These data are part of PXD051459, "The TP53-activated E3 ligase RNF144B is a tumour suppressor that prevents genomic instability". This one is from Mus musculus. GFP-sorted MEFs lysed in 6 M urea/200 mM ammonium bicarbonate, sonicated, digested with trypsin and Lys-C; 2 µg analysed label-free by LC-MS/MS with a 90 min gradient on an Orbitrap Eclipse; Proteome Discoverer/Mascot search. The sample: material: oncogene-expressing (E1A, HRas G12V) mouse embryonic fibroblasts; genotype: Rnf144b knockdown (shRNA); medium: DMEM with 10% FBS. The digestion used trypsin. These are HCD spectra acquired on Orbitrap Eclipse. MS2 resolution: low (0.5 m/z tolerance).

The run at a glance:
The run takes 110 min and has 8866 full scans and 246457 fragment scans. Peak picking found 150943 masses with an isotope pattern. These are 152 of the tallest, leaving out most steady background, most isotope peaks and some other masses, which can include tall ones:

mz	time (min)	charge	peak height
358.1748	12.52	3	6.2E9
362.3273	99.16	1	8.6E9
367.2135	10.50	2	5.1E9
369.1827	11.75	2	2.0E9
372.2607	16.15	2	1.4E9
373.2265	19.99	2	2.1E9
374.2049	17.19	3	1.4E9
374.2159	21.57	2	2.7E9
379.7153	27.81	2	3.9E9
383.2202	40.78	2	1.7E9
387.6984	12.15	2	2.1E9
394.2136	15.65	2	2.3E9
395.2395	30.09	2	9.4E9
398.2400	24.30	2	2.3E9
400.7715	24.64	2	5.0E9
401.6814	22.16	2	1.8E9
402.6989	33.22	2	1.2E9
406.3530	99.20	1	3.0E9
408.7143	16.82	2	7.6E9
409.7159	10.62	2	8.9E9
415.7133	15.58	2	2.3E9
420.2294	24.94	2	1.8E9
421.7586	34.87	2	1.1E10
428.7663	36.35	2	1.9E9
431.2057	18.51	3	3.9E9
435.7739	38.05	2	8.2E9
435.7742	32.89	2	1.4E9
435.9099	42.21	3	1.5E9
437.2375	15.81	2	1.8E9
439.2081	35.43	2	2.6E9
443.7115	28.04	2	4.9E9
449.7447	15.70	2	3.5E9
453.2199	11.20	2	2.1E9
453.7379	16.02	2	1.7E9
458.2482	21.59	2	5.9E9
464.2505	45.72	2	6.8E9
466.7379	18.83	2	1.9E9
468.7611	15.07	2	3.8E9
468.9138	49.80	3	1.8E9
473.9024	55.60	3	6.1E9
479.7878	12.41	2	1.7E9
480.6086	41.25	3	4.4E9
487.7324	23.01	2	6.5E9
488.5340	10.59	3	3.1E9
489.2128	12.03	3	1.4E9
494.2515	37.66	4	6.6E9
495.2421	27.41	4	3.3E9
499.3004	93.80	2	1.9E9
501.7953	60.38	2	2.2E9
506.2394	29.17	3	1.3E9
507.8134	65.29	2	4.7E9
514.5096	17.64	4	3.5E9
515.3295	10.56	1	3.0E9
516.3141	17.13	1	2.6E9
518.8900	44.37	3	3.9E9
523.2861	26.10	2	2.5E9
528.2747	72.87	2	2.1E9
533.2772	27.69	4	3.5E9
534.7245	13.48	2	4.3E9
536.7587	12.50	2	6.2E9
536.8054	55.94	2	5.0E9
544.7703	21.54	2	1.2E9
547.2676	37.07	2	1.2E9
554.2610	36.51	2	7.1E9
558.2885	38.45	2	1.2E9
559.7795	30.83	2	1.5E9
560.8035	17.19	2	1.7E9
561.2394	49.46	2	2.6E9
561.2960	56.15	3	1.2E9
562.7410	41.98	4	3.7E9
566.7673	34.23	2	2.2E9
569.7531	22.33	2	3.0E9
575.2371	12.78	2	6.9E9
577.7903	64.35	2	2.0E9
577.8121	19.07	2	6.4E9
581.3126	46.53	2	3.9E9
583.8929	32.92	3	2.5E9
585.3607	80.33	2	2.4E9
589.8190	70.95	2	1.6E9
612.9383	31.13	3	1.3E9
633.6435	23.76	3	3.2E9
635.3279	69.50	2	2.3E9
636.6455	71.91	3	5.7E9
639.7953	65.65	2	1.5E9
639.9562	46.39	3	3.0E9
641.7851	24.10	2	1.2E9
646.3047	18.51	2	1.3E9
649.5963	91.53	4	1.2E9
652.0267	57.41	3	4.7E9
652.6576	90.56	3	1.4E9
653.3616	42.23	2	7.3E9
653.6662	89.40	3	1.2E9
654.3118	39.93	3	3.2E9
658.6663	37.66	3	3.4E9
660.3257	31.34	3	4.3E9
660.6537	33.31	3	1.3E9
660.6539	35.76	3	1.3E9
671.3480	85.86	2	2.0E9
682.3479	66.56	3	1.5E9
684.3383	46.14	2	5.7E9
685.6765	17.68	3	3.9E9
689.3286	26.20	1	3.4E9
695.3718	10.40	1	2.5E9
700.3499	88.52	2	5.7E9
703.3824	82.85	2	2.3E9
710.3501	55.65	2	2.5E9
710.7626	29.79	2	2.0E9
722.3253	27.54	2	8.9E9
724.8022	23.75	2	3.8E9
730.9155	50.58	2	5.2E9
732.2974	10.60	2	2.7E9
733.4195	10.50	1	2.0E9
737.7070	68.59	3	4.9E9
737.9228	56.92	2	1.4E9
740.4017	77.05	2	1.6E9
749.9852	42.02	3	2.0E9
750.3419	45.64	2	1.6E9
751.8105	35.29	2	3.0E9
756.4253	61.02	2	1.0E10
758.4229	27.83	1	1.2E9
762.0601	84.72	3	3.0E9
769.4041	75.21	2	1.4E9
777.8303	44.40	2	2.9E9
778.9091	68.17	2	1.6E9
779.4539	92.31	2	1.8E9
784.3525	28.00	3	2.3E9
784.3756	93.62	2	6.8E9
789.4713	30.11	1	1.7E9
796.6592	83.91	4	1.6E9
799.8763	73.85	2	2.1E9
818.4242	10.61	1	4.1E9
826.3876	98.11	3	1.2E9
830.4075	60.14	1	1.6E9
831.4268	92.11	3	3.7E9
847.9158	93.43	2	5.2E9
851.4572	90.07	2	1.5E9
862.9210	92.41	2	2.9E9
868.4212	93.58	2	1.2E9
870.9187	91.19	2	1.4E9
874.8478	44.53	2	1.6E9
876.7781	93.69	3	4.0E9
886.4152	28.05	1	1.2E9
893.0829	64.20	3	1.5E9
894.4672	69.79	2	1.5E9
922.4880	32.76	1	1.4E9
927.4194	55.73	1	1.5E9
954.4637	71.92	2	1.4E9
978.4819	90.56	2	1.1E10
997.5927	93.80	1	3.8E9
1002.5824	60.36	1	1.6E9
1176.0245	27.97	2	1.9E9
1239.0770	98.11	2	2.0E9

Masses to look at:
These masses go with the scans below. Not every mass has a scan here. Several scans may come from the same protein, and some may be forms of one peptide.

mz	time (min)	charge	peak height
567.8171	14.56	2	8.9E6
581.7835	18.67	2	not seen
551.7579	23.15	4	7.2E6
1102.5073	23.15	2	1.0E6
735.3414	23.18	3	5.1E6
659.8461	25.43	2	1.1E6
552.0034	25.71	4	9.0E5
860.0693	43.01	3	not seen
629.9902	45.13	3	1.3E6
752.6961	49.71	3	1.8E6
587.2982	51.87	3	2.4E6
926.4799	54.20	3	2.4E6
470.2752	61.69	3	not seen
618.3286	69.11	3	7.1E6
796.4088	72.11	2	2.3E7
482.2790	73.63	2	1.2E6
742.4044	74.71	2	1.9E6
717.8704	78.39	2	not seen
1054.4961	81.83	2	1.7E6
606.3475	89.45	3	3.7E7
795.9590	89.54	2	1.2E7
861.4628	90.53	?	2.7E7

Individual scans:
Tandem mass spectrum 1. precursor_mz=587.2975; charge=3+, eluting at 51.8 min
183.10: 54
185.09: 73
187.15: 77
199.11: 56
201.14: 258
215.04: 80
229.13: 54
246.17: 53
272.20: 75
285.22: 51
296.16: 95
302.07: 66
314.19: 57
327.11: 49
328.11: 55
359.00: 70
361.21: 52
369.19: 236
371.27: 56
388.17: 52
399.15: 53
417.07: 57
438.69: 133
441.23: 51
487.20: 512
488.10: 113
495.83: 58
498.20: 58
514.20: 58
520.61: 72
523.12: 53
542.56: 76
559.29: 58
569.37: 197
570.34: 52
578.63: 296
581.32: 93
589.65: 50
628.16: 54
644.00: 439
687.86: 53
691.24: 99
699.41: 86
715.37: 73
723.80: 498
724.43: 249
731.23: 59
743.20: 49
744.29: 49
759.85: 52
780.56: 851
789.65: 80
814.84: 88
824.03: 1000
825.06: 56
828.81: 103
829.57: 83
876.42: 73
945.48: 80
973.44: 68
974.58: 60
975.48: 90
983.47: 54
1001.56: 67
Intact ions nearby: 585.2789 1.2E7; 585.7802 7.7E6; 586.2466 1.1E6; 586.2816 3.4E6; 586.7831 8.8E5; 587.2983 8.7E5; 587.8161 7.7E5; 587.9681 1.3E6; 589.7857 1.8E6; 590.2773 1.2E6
Peak annotations:
272.20  y2 +PR
369.19  y3 +P
498.20  y4 +E
569.37  y5 +A
983.47  y9
644.00  y11²⁺ +FR
723.80  y12²⁺ +C[Carbamidomethyl]
780.56  y13²⁺ +L
824.03  y14²⁺ +S
201.14  b2 +LS
314.19  b3 +L
975.48  b8
814.84  y14-H2O²⁺
183.10  b2-H2O
296.16  b3-H2O
581.32  precursor-H2O³⁺
Best candidate: LSLC[Carbamidomethyl]FRPTSEAEPPR
How sure: firm

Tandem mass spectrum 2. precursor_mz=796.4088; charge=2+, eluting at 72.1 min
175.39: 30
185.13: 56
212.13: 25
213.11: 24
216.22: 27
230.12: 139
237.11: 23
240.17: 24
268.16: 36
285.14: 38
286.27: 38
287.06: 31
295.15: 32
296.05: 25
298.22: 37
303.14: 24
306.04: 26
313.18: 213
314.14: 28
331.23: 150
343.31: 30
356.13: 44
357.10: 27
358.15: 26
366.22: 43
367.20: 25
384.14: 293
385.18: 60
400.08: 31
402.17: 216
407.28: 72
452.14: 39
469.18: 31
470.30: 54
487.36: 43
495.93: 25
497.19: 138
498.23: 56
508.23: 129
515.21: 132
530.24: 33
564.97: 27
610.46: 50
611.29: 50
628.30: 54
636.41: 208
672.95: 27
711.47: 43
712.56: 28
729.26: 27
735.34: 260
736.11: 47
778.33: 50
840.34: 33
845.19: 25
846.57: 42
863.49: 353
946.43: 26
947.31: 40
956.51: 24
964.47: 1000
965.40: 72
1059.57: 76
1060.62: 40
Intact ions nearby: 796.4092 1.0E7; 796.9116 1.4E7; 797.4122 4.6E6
Peak annotations:
407.28  y3 +TMR
508.23  y4 +T
636.41  y5 +Q
735.34  y6 +V
863.49  y7 +Q
964.47  y8 +T
230.12  b2 +DN
331.23  b3 +T
402.17  b4 +A
515.21  b5 +L
628.30  b6 +L
956.51  b9 +TQV
946.43  y8-H2O
1059.57  y9-H2O
212.13  b2-H2O
313.18  b3-H2O
384.14  b4-H2O
497.19  b5-H2O
611.29  b6-NH3
711.47  b7-H2O
840.34  b8-NH3
303.14  a3
487.36  a5
965.40  y8+i
Best candidate: DNTALLTQVQTTMR
How sure: firm

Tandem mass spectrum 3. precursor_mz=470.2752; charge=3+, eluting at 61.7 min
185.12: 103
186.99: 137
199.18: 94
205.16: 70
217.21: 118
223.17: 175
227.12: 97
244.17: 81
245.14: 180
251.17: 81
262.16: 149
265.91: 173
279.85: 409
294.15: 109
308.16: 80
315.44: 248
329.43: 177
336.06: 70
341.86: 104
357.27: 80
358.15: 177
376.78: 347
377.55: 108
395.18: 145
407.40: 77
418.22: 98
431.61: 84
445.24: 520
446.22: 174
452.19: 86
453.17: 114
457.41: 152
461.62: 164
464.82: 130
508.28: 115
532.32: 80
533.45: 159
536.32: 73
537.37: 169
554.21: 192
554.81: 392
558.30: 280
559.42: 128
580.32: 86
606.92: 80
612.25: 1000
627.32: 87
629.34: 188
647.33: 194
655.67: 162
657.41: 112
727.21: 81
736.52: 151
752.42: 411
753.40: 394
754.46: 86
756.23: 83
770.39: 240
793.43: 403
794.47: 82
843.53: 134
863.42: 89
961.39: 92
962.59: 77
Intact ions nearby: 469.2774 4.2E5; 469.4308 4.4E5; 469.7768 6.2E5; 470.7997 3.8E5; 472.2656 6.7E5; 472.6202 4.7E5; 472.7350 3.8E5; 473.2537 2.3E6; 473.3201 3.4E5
Peak annotations:
395.18  y3 +FTK
508.28  y4 +I
752.42  y6 +PF
376.78  y6²⁺
580.32  y10²⁺
251.17  b2 +HL
308.16  b3 +G
445.24  b4 +H
558.30  b5 +L
279.85  b5²⁺
657.41  b6 +V
329.43  b6²⁺
223.17  a2 or b4²⁺
446.22  b4+i
559.42  b5+i
Best candidate: HLGHLVPFIFTK
How sure: firm

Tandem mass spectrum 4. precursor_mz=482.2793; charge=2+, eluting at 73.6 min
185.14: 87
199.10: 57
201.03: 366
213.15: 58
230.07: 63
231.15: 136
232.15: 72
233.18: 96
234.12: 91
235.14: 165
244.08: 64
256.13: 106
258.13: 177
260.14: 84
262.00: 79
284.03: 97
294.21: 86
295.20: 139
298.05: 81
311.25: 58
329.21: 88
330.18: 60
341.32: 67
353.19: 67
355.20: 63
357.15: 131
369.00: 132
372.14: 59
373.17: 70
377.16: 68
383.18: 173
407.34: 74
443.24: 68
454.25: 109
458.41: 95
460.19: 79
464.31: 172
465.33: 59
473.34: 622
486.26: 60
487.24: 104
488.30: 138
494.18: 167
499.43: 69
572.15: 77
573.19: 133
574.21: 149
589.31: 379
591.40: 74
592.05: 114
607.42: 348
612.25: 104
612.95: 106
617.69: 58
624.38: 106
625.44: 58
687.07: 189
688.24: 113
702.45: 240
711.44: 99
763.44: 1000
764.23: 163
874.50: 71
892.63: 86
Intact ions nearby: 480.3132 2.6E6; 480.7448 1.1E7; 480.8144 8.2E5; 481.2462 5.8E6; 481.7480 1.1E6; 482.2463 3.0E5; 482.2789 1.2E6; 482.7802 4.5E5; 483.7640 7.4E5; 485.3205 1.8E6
Peak annotations:
260.14  y2 +LK
407.34  y3 +F
494.18  y4 +S
607.42  y5 +L
763.44  y7 +GV
892.63  y8 +E
201.03  b2 +AE
258.13  b3 +G
357.15  b4 +V
874.50  y8-H2O
230.07  a3
329.21  a4
473.34  precursor-H2O²⁺
Best candidate: AEGVLSFLK
How sure: firm

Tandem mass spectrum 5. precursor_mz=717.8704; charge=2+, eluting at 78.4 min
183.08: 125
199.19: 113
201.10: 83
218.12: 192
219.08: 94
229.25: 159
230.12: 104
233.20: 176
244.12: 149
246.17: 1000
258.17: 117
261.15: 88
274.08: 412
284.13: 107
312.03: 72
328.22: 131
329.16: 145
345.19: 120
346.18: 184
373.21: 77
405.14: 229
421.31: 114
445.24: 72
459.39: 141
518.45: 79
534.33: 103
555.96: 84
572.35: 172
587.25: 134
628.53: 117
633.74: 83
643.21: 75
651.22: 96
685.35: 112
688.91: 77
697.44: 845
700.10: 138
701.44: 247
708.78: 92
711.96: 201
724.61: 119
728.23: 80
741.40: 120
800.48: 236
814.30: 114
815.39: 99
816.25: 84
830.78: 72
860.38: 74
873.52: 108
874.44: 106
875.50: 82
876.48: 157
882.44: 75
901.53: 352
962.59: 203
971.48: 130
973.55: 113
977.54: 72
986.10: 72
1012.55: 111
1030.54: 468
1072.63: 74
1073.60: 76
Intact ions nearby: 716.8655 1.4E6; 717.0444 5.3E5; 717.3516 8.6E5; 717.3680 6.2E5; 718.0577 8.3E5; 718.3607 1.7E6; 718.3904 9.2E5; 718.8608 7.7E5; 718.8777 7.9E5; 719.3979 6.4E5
Peak annotations:
218.12  y2 +AK
346.18  y3 +Q
459.39  y4 +L
572.35  y5 +L
701.44  y6 +E
800.48  y7 +V
901.53  y8 +T
1030.54  y9 +E
274.08  b2 +C[Carbamidomethyl]L
405.14  b3 +M
534.33  b4 +E
201.10  y2-NH3
328.22  y3-H2O
329.16  y3-NH3
1012.55  y9-H2O
246.17  a2
708.78  precursor-H2O²⁺
Best candidate: C[Carbamidomethyl]LMETVELLQAK
How sure: firm

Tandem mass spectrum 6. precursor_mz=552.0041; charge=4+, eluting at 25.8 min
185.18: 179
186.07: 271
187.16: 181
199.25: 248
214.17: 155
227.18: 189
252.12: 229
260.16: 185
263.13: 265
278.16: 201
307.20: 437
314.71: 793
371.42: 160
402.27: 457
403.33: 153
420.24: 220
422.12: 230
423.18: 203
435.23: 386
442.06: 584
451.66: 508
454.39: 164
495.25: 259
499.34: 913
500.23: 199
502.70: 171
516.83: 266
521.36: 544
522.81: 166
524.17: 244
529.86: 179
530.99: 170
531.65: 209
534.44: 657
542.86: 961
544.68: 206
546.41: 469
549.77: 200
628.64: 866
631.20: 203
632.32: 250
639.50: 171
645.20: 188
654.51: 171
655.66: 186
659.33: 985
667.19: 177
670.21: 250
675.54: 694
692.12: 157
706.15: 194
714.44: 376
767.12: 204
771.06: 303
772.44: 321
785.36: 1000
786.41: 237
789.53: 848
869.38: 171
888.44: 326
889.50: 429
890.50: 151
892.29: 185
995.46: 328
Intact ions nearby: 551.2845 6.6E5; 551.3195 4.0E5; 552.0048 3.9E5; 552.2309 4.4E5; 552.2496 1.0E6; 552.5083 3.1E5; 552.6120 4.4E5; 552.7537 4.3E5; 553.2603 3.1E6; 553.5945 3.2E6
Peak annotations:
402.27  y3 +VQR
314.71  y5²⁺ +PE
252.12  b2 +NH
422.12  b4 +AV
521.36  b5 +V
675.54  b12²⁺
789.53  b14²⁺ +ID
628.64  y5 or y16³⁺
403.33  y3+i
Best candidate: NHAVVC[Carbamidomethyl]QGC[Carbamidomethyl]HN[Deamidated]AIDPEVQR
How sure: fair
Next best: N[Deamidated]HAVVC[Carbamidomethyl]QGC[Carbamidomethyl]HNAIDPEVQR [speculative]; NHAVVC[Carbamidomethyl]Q[Deamidated]GC[Carbamidomethyl]HNAIDPEVQR [speculative]

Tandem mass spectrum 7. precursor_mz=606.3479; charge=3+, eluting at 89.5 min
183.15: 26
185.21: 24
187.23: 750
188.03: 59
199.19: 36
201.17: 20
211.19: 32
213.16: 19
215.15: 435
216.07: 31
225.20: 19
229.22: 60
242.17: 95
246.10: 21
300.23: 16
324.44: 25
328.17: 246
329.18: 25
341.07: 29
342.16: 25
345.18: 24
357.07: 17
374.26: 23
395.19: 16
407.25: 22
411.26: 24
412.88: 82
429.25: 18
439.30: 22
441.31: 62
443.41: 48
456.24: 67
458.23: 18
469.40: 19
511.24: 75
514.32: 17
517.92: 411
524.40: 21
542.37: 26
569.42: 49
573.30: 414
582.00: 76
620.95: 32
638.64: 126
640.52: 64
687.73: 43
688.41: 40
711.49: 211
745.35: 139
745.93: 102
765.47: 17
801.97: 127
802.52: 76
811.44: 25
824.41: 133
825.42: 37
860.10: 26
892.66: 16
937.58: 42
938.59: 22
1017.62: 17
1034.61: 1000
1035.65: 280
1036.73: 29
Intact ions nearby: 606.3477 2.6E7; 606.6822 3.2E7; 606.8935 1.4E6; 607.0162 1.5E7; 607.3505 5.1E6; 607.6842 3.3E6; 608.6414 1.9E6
Peak annotations:
246.10  y2 +AR
374.26  y3 +Q
511.24  y4 +H
640.52  y5 +E
711.49  y6 +A
824.41  y7 +I
412.88  y7²⁺
937.58  y8 +L
1034.61  y9 +P
517.92  y9²⁺
582.00  y10²⁺ +Q
638.64  y11²⁺ +L
745.35  y13²⁺ +DV
801.97  y14²⁺ +I
215.15  b2 +TL
328.17  b3 +I
443.41  b4 +D
542.37  b5 +V
229.22  y2-NH3
524.40  b5-H2O
187.23  a2
825.42  y7+i
938.59  y8+i
1035.65  y9+i
Best candidate: TLIDVLQPLIAEHQAR
How sure: firm

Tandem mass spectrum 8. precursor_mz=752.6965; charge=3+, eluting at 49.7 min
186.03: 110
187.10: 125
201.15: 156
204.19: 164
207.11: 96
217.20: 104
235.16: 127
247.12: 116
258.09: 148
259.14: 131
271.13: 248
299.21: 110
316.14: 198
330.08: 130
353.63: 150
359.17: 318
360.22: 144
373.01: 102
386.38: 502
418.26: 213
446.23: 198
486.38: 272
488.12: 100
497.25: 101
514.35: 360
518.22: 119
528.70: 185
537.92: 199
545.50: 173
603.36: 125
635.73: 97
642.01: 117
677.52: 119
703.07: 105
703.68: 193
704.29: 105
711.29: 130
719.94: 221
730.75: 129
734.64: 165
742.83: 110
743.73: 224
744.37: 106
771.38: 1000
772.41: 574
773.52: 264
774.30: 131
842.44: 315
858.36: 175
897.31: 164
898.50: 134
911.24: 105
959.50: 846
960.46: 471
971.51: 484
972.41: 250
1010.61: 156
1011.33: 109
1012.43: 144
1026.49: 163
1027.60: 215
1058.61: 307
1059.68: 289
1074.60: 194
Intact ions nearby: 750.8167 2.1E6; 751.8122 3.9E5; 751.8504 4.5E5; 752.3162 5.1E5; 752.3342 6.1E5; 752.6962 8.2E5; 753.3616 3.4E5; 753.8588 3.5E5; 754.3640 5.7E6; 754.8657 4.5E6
Peak annotations:
514.35  y5
771.38  y7 +PC[Carbamidomethyl]
386.38  y7²⁺
842.44  y8 +A
742.83  b13²⁺
1012.43  b18²⁺
971.51  y9 or b8
772.41  y7+i
Best candidate: IRESIQEDLAEEAPC[Carbamidomethyl]PQGGR picked at isotope +1
How sure: fair

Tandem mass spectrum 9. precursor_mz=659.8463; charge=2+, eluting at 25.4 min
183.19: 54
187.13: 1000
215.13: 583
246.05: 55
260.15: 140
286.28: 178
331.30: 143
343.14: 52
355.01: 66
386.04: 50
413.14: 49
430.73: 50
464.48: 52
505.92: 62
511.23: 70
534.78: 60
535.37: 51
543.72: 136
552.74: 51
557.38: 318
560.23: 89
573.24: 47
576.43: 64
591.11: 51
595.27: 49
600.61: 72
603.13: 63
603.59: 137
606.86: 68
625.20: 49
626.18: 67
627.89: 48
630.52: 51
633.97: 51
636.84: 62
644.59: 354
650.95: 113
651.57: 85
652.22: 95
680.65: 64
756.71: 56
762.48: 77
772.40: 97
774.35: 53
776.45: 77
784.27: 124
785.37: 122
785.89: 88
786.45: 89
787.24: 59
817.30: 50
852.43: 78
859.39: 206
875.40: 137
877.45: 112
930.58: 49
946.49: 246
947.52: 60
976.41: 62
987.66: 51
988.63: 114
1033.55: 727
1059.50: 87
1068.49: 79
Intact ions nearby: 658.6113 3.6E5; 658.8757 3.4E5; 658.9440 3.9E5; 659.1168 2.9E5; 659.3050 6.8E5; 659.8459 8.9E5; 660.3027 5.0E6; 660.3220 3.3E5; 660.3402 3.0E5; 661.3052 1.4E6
Peak annotations:
260.15  y2 +IK
331.30  y3 +A
557.38  y5 +PE
644.59  y6 +S
772.40  y7 +Q
946.49  y9 +SS
1033.55  y10 +S
552.74  y11²⁺ +A
215.13  b2 +TL
286.28  b3 +A
762.48  b8
1059.50  b11 +PEA
187.13  a2
859.39  b9 or y8
650.95  precursor-H2O²⁺
947.52  y9+i
Best candidate: TLASSSQSPEAIK
How sure: firm

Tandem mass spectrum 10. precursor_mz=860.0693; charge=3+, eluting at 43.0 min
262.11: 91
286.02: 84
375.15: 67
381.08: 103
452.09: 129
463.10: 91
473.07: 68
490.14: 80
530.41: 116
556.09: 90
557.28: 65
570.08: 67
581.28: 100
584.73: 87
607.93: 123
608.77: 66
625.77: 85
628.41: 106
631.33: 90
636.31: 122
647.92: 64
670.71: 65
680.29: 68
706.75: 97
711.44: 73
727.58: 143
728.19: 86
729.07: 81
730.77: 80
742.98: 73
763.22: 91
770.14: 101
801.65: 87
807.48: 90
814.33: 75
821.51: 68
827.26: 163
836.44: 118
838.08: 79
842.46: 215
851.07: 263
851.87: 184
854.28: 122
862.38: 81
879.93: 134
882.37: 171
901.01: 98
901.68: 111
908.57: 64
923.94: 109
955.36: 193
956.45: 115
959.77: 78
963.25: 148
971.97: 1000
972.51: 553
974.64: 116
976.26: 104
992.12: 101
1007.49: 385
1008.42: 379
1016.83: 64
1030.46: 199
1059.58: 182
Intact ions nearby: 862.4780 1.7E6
Peak annotations:
262.11  y2 +SR
727.58  y7
814.33  y8 +S
901.68  y9 +S
1030.46  y10 +E
680.29  y14²⁺
879.93  y18²⁺
971.97  y20²⁺ +PS
1007.49  y21²⁺ +A
636.31  b6
955.36  b20²⁺
836.44  y17²⁺ or y25³⁺
854.28  precursor-H2O³⁺
Best candidate: ALGC[Carbamidomethyl]YAPSSQQGAASVESSGLHSASR
How sure: firm

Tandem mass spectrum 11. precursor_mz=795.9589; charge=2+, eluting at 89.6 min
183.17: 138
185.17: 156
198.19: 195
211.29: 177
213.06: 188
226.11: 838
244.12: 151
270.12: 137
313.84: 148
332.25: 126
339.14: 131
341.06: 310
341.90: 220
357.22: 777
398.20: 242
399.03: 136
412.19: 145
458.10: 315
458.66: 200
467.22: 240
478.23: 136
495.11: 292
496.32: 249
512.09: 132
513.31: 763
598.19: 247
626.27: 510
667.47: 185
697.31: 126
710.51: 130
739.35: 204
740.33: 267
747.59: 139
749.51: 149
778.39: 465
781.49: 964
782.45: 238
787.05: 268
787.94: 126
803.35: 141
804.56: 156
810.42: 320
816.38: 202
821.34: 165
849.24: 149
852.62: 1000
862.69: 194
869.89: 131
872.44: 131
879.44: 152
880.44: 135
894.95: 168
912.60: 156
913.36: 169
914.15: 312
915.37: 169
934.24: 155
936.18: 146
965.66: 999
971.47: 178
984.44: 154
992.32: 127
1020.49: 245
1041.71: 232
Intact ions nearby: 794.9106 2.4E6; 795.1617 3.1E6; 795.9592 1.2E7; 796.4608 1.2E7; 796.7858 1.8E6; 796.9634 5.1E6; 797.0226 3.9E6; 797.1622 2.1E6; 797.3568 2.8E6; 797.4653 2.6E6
Peak annotations:
357.22  y3 +PLK
458.10  y4 +T
781.49  y7 +PLI
852.62  y8 +A
965.66  y9 +I
747.59  y14²⁺
226.11  b2 +PQ
341.06  b3 +D
398.20  b4 +G
513.31  b5 +D
626.27  b6 +I
739.35  b7 +I
810.42  b8 +A
1020.49  b10 +PL
667.47  y6-NH3
495.11  b5-H2O
198.19  a2
598.19  a6
787.05  precursor-H2O²⁺
782.45  y7+i
Best candidate: PQDGDIIAPLITPLK
How sure: firm

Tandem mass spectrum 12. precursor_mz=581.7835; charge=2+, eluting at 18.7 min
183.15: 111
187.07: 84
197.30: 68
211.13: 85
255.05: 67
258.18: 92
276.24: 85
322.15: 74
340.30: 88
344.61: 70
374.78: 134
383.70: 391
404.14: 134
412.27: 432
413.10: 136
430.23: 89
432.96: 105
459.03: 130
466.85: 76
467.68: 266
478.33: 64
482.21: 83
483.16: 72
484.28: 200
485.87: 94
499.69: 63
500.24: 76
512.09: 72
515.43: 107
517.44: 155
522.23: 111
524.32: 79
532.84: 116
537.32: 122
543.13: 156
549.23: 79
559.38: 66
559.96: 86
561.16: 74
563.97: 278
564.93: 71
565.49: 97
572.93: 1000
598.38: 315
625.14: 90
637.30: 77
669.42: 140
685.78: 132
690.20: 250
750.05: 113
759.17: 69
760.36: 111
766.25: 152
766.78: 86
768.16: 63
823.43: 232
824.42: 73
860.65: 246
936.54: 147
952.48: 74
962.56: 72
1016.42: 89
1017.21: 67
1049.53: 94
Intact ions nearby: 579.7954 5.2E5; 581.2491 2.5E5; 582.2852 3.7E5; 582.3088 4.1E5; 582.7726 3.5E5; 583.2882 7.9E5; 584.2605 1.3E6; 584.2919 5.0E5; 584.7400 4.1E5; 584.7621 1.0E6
Peak annotations:
276.24  y2 +TR
484.28  y4 +AH
598.38  y5 +N
669.42  y6 +A
766.25  y7 +P
383.70  y7²⁺
823.43  y8 +G
412.27  y8²⁺
952.48  y9 +E
211.13  b2 +[Gln->pyro-Glu]-QV
340.30  b3 +E
258.18  y2-H2O
322.15  b3-H2O
183.15  a2
572.93  precursor-H2O²⁺
824.42  y8+i
Best candidate: [Gln->pyro-Glu]-QVEGPANAHTR
How sure: firm

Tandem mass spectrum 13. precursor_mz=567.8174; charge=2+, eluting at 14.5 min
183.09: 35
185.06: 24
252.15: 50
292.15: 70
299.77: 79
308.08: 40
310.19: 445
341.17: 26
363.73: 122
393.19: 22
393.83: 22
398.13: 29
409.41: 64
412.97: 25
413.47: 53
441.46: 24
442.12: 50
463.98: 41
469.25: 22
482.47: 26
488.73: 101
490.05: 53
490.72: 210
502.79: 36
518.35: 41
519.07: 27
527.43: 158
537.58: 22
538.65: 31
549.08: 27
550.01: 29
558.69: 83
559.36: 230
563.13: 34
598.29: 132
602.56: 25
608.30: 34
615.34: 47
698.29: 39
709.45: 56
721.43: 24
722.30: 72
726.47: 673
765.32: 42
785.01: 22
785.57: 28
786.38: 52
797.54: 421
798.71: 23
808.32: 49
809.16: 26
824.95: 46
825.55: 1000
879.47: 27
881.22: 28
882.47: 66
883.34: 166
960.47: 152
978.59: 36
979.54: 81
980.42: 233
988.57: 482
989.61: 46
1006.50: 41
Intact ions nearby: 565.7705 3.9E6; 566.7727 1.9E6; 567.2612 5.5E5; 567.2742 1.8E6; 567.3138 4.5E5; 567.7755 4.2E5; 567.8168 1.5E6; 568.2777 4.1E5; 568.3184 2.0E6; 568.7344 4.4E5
Peak annotations:
310.19  y2 +YK
409.41  y3 +V
608.30  y5 +AQ
978.59  y8 +LQE
527.43  b4
598.29  b5 +A
726.47  b6 +Q
363.73  b6²⁺
825.55  b7 +V
988.57  b8 +Y
292.15  y2-H2O
252.15  b2-H2O
709.45  b6-NH3
960.47  y8-H2O or a8
558.69  precursor-H2O²⁺
989.61  b8+i
Best candidate: RLQEAQVYK
How sure: firm

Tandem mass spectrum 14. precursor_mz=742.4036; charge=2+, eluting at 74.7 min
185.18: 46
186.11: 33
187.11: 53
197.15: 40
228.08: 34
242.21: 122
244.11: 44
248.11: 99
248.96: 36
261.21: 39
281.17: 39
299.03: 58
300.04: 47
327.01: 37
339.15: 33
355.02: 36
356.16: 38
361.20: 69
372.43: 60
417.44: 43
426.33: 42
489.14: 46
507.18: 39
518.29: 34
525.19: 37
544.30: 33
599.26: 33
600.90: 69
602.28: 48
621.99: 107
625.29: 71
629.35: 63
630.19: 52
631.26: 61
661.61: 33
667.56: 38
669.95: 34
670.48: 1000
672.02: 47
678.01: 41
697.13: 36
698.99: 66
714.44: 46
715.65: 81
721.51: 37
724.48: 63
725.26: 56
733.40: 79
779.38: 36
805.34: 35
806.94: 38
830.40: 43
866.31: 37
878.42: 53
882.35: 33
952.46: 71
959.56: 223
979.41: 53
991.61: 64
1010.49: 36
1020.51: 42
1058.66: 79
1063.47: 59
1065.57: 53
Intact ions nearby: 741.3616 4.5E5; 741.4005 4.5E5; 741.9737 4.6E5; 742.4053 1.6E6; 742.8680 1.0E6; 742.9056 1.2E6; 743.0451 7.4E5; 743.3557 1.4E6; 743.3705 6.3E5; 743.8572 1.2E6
Peak annotations:
248.11  y2 +TK
361.20  y3 +L
602.28  y5 +QI
715.65  y6 +L
959.56  y8 +ED
1058.66  y9 +V
621.99  y11²⁺ +PS
670.48  y12²⁺ +P
242.21  b3 +SGP
339.15  b4 +P
426.33  b5 +S
525.19  b6 +V
882.35  b9 +EDL
1010.49  b10 +Q
Best candidate: SGPPSVEDLQILTK
How sure: firm

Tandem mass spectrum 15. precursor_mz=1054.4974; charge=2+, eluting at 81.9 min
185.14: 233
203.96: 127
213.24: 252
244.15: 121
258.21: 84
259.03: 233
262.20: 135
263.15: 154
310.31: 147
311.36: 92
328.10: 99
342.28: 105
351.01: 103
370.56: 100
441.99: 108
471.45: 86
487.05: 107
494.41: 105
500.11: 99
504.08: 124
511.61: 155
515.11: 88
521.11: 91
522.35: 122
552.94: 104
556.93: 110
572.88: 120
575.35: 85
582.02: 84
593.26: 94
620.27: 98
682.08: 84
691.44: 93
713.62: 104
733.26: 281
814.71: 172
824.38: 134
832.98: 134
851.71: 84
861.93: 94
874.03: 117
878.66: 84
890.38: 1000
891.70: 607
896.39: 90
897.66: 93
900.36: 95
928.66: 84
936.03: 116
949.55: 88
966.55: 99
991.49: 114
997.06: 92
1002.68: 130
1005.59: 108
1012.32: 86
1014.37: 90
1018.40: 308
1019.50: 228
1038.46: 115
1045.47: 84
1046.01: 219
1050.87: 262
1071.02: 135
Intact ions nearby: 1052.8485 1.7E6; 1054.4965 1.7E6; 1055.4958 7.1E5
Peak annotations:
262.20  y2 +SR
504.08  y4 +LE
890.38  y8
1018.40  y9 +Q
213.24  b2 +VL
342.28  b3 +E
733.26  b6 +EFD
185.14  a2
1045.47  precursor-H2O²⁺
1019.50  y9+i
Best candidate: VLEEFDVEEQPGTMLESR
How sure: good

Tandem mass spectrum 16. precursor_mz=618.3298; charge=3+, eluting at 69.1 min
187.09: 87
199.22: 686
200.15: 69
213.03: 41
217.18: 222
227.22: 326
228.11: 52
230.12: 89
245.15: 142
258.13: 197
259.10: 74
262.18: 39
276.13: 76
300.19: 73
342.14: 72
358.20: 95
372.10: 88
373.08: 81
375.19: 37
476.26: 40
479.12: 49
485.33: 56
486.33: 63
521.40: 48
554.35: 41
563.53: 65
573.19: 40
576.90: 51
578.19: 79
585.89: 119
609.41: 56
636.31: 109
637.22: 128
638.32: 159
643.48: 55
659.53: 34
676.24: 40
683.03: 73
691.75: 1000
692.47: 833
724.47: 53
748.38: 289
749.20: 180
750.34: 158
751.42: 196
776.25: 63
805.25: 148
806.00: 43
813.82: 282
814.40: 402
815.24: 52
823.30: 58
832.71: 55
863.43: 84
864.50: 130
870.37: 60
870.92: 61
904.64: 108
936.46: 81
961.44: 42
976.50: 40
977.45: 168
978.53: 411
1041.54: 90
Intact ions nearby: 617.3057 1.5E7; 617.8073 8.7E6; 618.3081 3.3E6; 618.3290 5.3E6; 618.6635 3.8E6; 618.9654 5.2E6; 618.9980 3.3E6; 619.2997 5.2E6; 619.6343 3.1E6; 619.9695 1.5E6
Peak annotations:
276.13  y2 +EK
375.19  y3 +V
476.26  y4 +T
676.24  y6 +LS
904.64  y8 +VE
1041.54  y9 +H
521.40  y9²⁺
585.89  y10²⁺ +E
643.48  y11²⁺ +D
691.75  y12²⁺ +P
748.38  y13²⁺ +L
814.40  y14²⁺ +M
870.37  y15²⁺ +I
227.22  b2 +II
358.20  b3 +M
258.13  y2-H2O
199.22  a2
Best candidate: IIMLPDEHVELSTVEK
How sure: firm

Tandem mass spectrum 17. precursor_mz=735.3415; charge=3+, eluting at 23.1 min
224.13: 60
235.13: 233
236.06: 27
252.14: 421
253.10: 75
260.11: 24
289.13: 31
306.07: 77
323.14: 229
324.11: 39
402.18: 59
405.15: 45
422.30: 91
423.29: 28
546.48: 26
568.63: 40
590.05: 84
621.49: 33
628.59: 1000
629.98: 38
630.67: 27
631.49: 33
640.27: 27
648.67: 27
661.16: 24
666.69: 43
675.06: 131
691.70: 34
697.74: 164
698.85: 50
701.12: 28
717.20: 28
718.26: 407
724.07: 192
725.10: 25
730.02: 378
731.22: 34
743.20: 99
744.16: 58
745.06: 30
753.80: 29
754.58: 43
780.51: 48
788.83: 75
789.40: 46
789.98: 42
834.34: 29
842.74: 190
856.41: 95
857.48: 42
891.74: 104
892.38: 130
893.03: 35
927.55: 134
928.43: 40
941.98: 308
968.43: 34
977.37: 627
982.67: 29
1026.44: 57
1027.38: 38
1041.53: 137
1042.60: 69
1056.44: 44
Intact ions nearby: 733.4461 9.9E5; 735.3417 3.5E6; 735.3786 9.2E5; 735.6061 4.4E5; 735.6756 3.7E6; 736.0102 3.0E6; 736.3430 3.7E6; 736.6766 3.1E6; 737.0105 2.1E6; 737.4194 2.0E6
Peak annotations:
402.18  y3 +VQR
628.59  y5 +PE
743.20  y6 +D
856.41  y7 +I
927.55  y8 +A
1041.53  y9 +N
590.05  y10²⁺ +H
842.74  y14²⁺
892.38  y15²⁺ +V
977.37  y17²⁺ +AV
697.74  y18³⁺ +H
252.14  b2 +NH
323.14  b3 +A
422.30  b4 +V
1026.44  b9
675.06  b12²⁺ +HNA
788.83  b14²⁺ +ID
235.13  b2-NH3
224.13  a2
423.29  b4+i
744.16  y6+i
857.48  y7+i
928.43  y8+i
1027.38  b9+i
1042.60  y9+i
Best candidate: NHAVVC[Carbamidomethyl]QGC[Carbamidomethyl]HNAIDPEVQR
How sure: firm

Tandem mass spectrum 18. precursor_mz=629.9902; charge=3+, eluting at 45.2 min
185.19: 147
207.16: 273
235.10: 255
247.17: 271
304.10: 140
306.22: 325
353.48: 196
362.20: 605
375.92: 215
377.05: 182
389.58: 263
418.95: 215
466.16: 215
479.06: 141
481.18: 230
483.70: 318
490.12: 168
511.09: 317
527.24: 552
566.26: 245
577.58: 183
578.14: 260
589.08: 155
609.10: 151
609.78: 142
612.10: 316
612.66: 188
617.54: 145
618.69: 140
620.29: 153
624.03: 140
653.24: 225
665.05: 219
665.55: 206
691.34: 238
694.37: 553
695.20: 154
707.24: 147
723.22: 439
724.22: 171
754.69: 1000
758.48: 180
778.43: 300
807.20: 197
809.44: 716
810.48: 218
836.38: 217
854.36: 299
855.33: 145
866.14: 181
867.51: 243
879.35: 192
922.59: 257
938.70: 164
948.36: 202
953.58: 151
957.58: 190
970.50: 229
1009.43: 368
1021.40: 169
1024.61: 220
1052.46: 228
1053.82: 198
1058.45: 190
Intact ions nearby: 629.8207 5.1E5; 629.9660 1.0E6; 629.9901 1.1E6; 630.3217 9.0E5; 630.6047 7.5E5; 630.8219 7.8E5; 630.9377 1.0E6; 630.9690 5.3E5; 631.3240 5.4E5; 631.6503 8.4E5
Peak annotations:
490.12  y4
653.24  y5 +Y
867.51  y7 +IT
1052.46  y9 +NA
527.24  y9²⁺
481.18  b5
609.10  b6 +Q
723.22  b7 +N
362.20  b7²⁺
836.38  b8 +L
418.95  b8²⁺
1021.40  b10 +NA
511.09  b10²⁺
207.16  b2-H2O
624.03  precursor-H2O³⁺
724.22  b7+i
Best candidate: HSAGQQNLNAITYETLK
How sure: firm

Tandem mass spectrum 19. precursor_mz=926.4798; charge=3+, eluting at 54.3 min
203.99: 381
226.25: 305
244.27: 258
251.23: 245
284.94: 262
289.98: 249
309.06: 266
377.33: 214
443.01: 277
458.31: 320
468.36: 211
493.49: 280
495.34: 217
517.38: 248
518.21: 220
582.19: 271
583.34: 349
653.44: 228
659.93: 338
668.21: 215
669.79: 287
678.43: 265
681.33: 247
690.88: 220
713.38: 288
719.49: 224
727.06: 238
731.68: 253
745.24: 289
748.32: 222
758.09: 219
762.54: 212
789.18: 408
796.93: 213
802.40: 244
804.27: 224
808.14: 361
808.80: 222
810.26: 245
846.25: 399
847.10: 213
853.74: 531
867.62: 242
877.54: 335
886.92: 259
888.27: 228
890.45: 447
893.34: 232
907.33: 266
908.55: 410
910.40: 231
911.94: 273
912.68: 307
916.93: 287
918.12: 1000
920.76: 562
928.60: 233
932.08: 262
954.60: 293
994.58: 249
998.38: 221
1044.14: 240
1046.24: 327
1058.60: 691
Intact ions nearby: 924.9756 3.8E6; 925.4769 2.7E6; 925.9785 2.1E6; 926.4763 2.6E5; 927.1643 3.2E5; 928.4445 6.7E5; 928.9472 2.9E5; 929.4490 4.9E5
Peak annotations: nothing assigned
Best candidate: not identified

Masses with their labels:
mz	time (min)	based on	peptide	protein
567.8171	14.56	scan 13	RLQEAQVYK	Ttc9c
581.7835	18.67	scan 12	[Gln->pyro-Glu]-QVEGPANAHTR	Dph7
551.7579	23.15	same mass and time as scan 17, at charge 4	NHAVVC[Carbamidomethyl]QGC[Carbamidomethyl]HNAIDPEVQR	Tes
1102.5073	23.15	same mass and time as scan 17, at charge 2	NHAVVC[Carbamidomethyl]QGC[Carbamidomethyl]HNAIDPEVQR	Tes
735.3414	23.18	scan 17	NHAVVC[Carbamidomethyl]QGC[Carbamidomethyl]HNAIDPEVQR	Tes
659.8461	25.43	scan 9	TLASSSQSPEAIK	Birc6
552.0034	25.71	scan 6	NHAVVC[Carbamidomethyl]QGC[Carbamidomethyl]HN[Deamidated]AIDPEVQR (site uncertain)	Tes
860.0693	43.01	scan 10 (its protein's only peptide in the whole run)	ALGC[Carbamidomethyl]YAPSSQQGAASVESSGLHSASR	Epg5 (rests on one peptide)
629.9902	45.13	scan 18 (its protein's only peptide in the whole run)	HSAGQQNLNAITYETLK	Crcp (rests on one peptide)
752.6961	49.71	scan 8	IRESIQEDLAEEAPC[Carbamidomethyl]PQGGR picked at isotope +1 (uncertain)	Inppl1, if the peptide is right
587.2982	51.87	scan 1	LSLC[Carbamidomethyl]FRPTSEAEPPR	Fez2
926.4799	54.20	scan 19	no label	-
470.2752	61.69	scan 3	HLGHLVPFIFTK	Wars1
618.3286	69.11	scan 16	IIMLPDEHVELSTVEK	Serpinb6
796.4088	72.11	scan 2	DNTALLTQVQTTMR	Dctn2
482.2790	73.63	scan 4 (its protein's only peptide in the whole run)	AEGVLSFLK	Erich1 (rests on one peptide)
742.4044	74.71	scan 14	SGPPSVEDLQILTK	Fez2
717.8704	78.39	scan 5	C[Carbamidomethyl]LMETVELLQAK	Dctn2
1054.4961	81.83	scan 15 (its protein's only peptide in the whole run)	VLEEFDVEEQPGTMLESR	Pyroxd1 (rests on one peptide)
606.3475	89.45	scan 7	TLIDVLQPLIAEHQAR	Wars1
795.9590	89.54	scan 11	PQDGDIIAPLITPLK	Samhd1
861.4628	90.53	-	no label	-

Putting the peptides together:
- Scans 1 and 14: 2 peptides of Fasciculation and elongation protein zeta-2 (Fez2, Q6TYB5). These scans cover residues 54-68 and 308-321 of its 348 residues.
- Scans 2 and 5: 2 peptides of Dynactin subunit 2 (Dctn2, Q99KJ8). These scans cover residues 257-268 and 367-380 of its 402 residues.
- Scans 3 and 7: 2 peptides of Tryptophan--tRNA ligase, cytoplasmic (Wars1, P32921). These scans cover residues 174-185 and 437-452 of its 481 residues.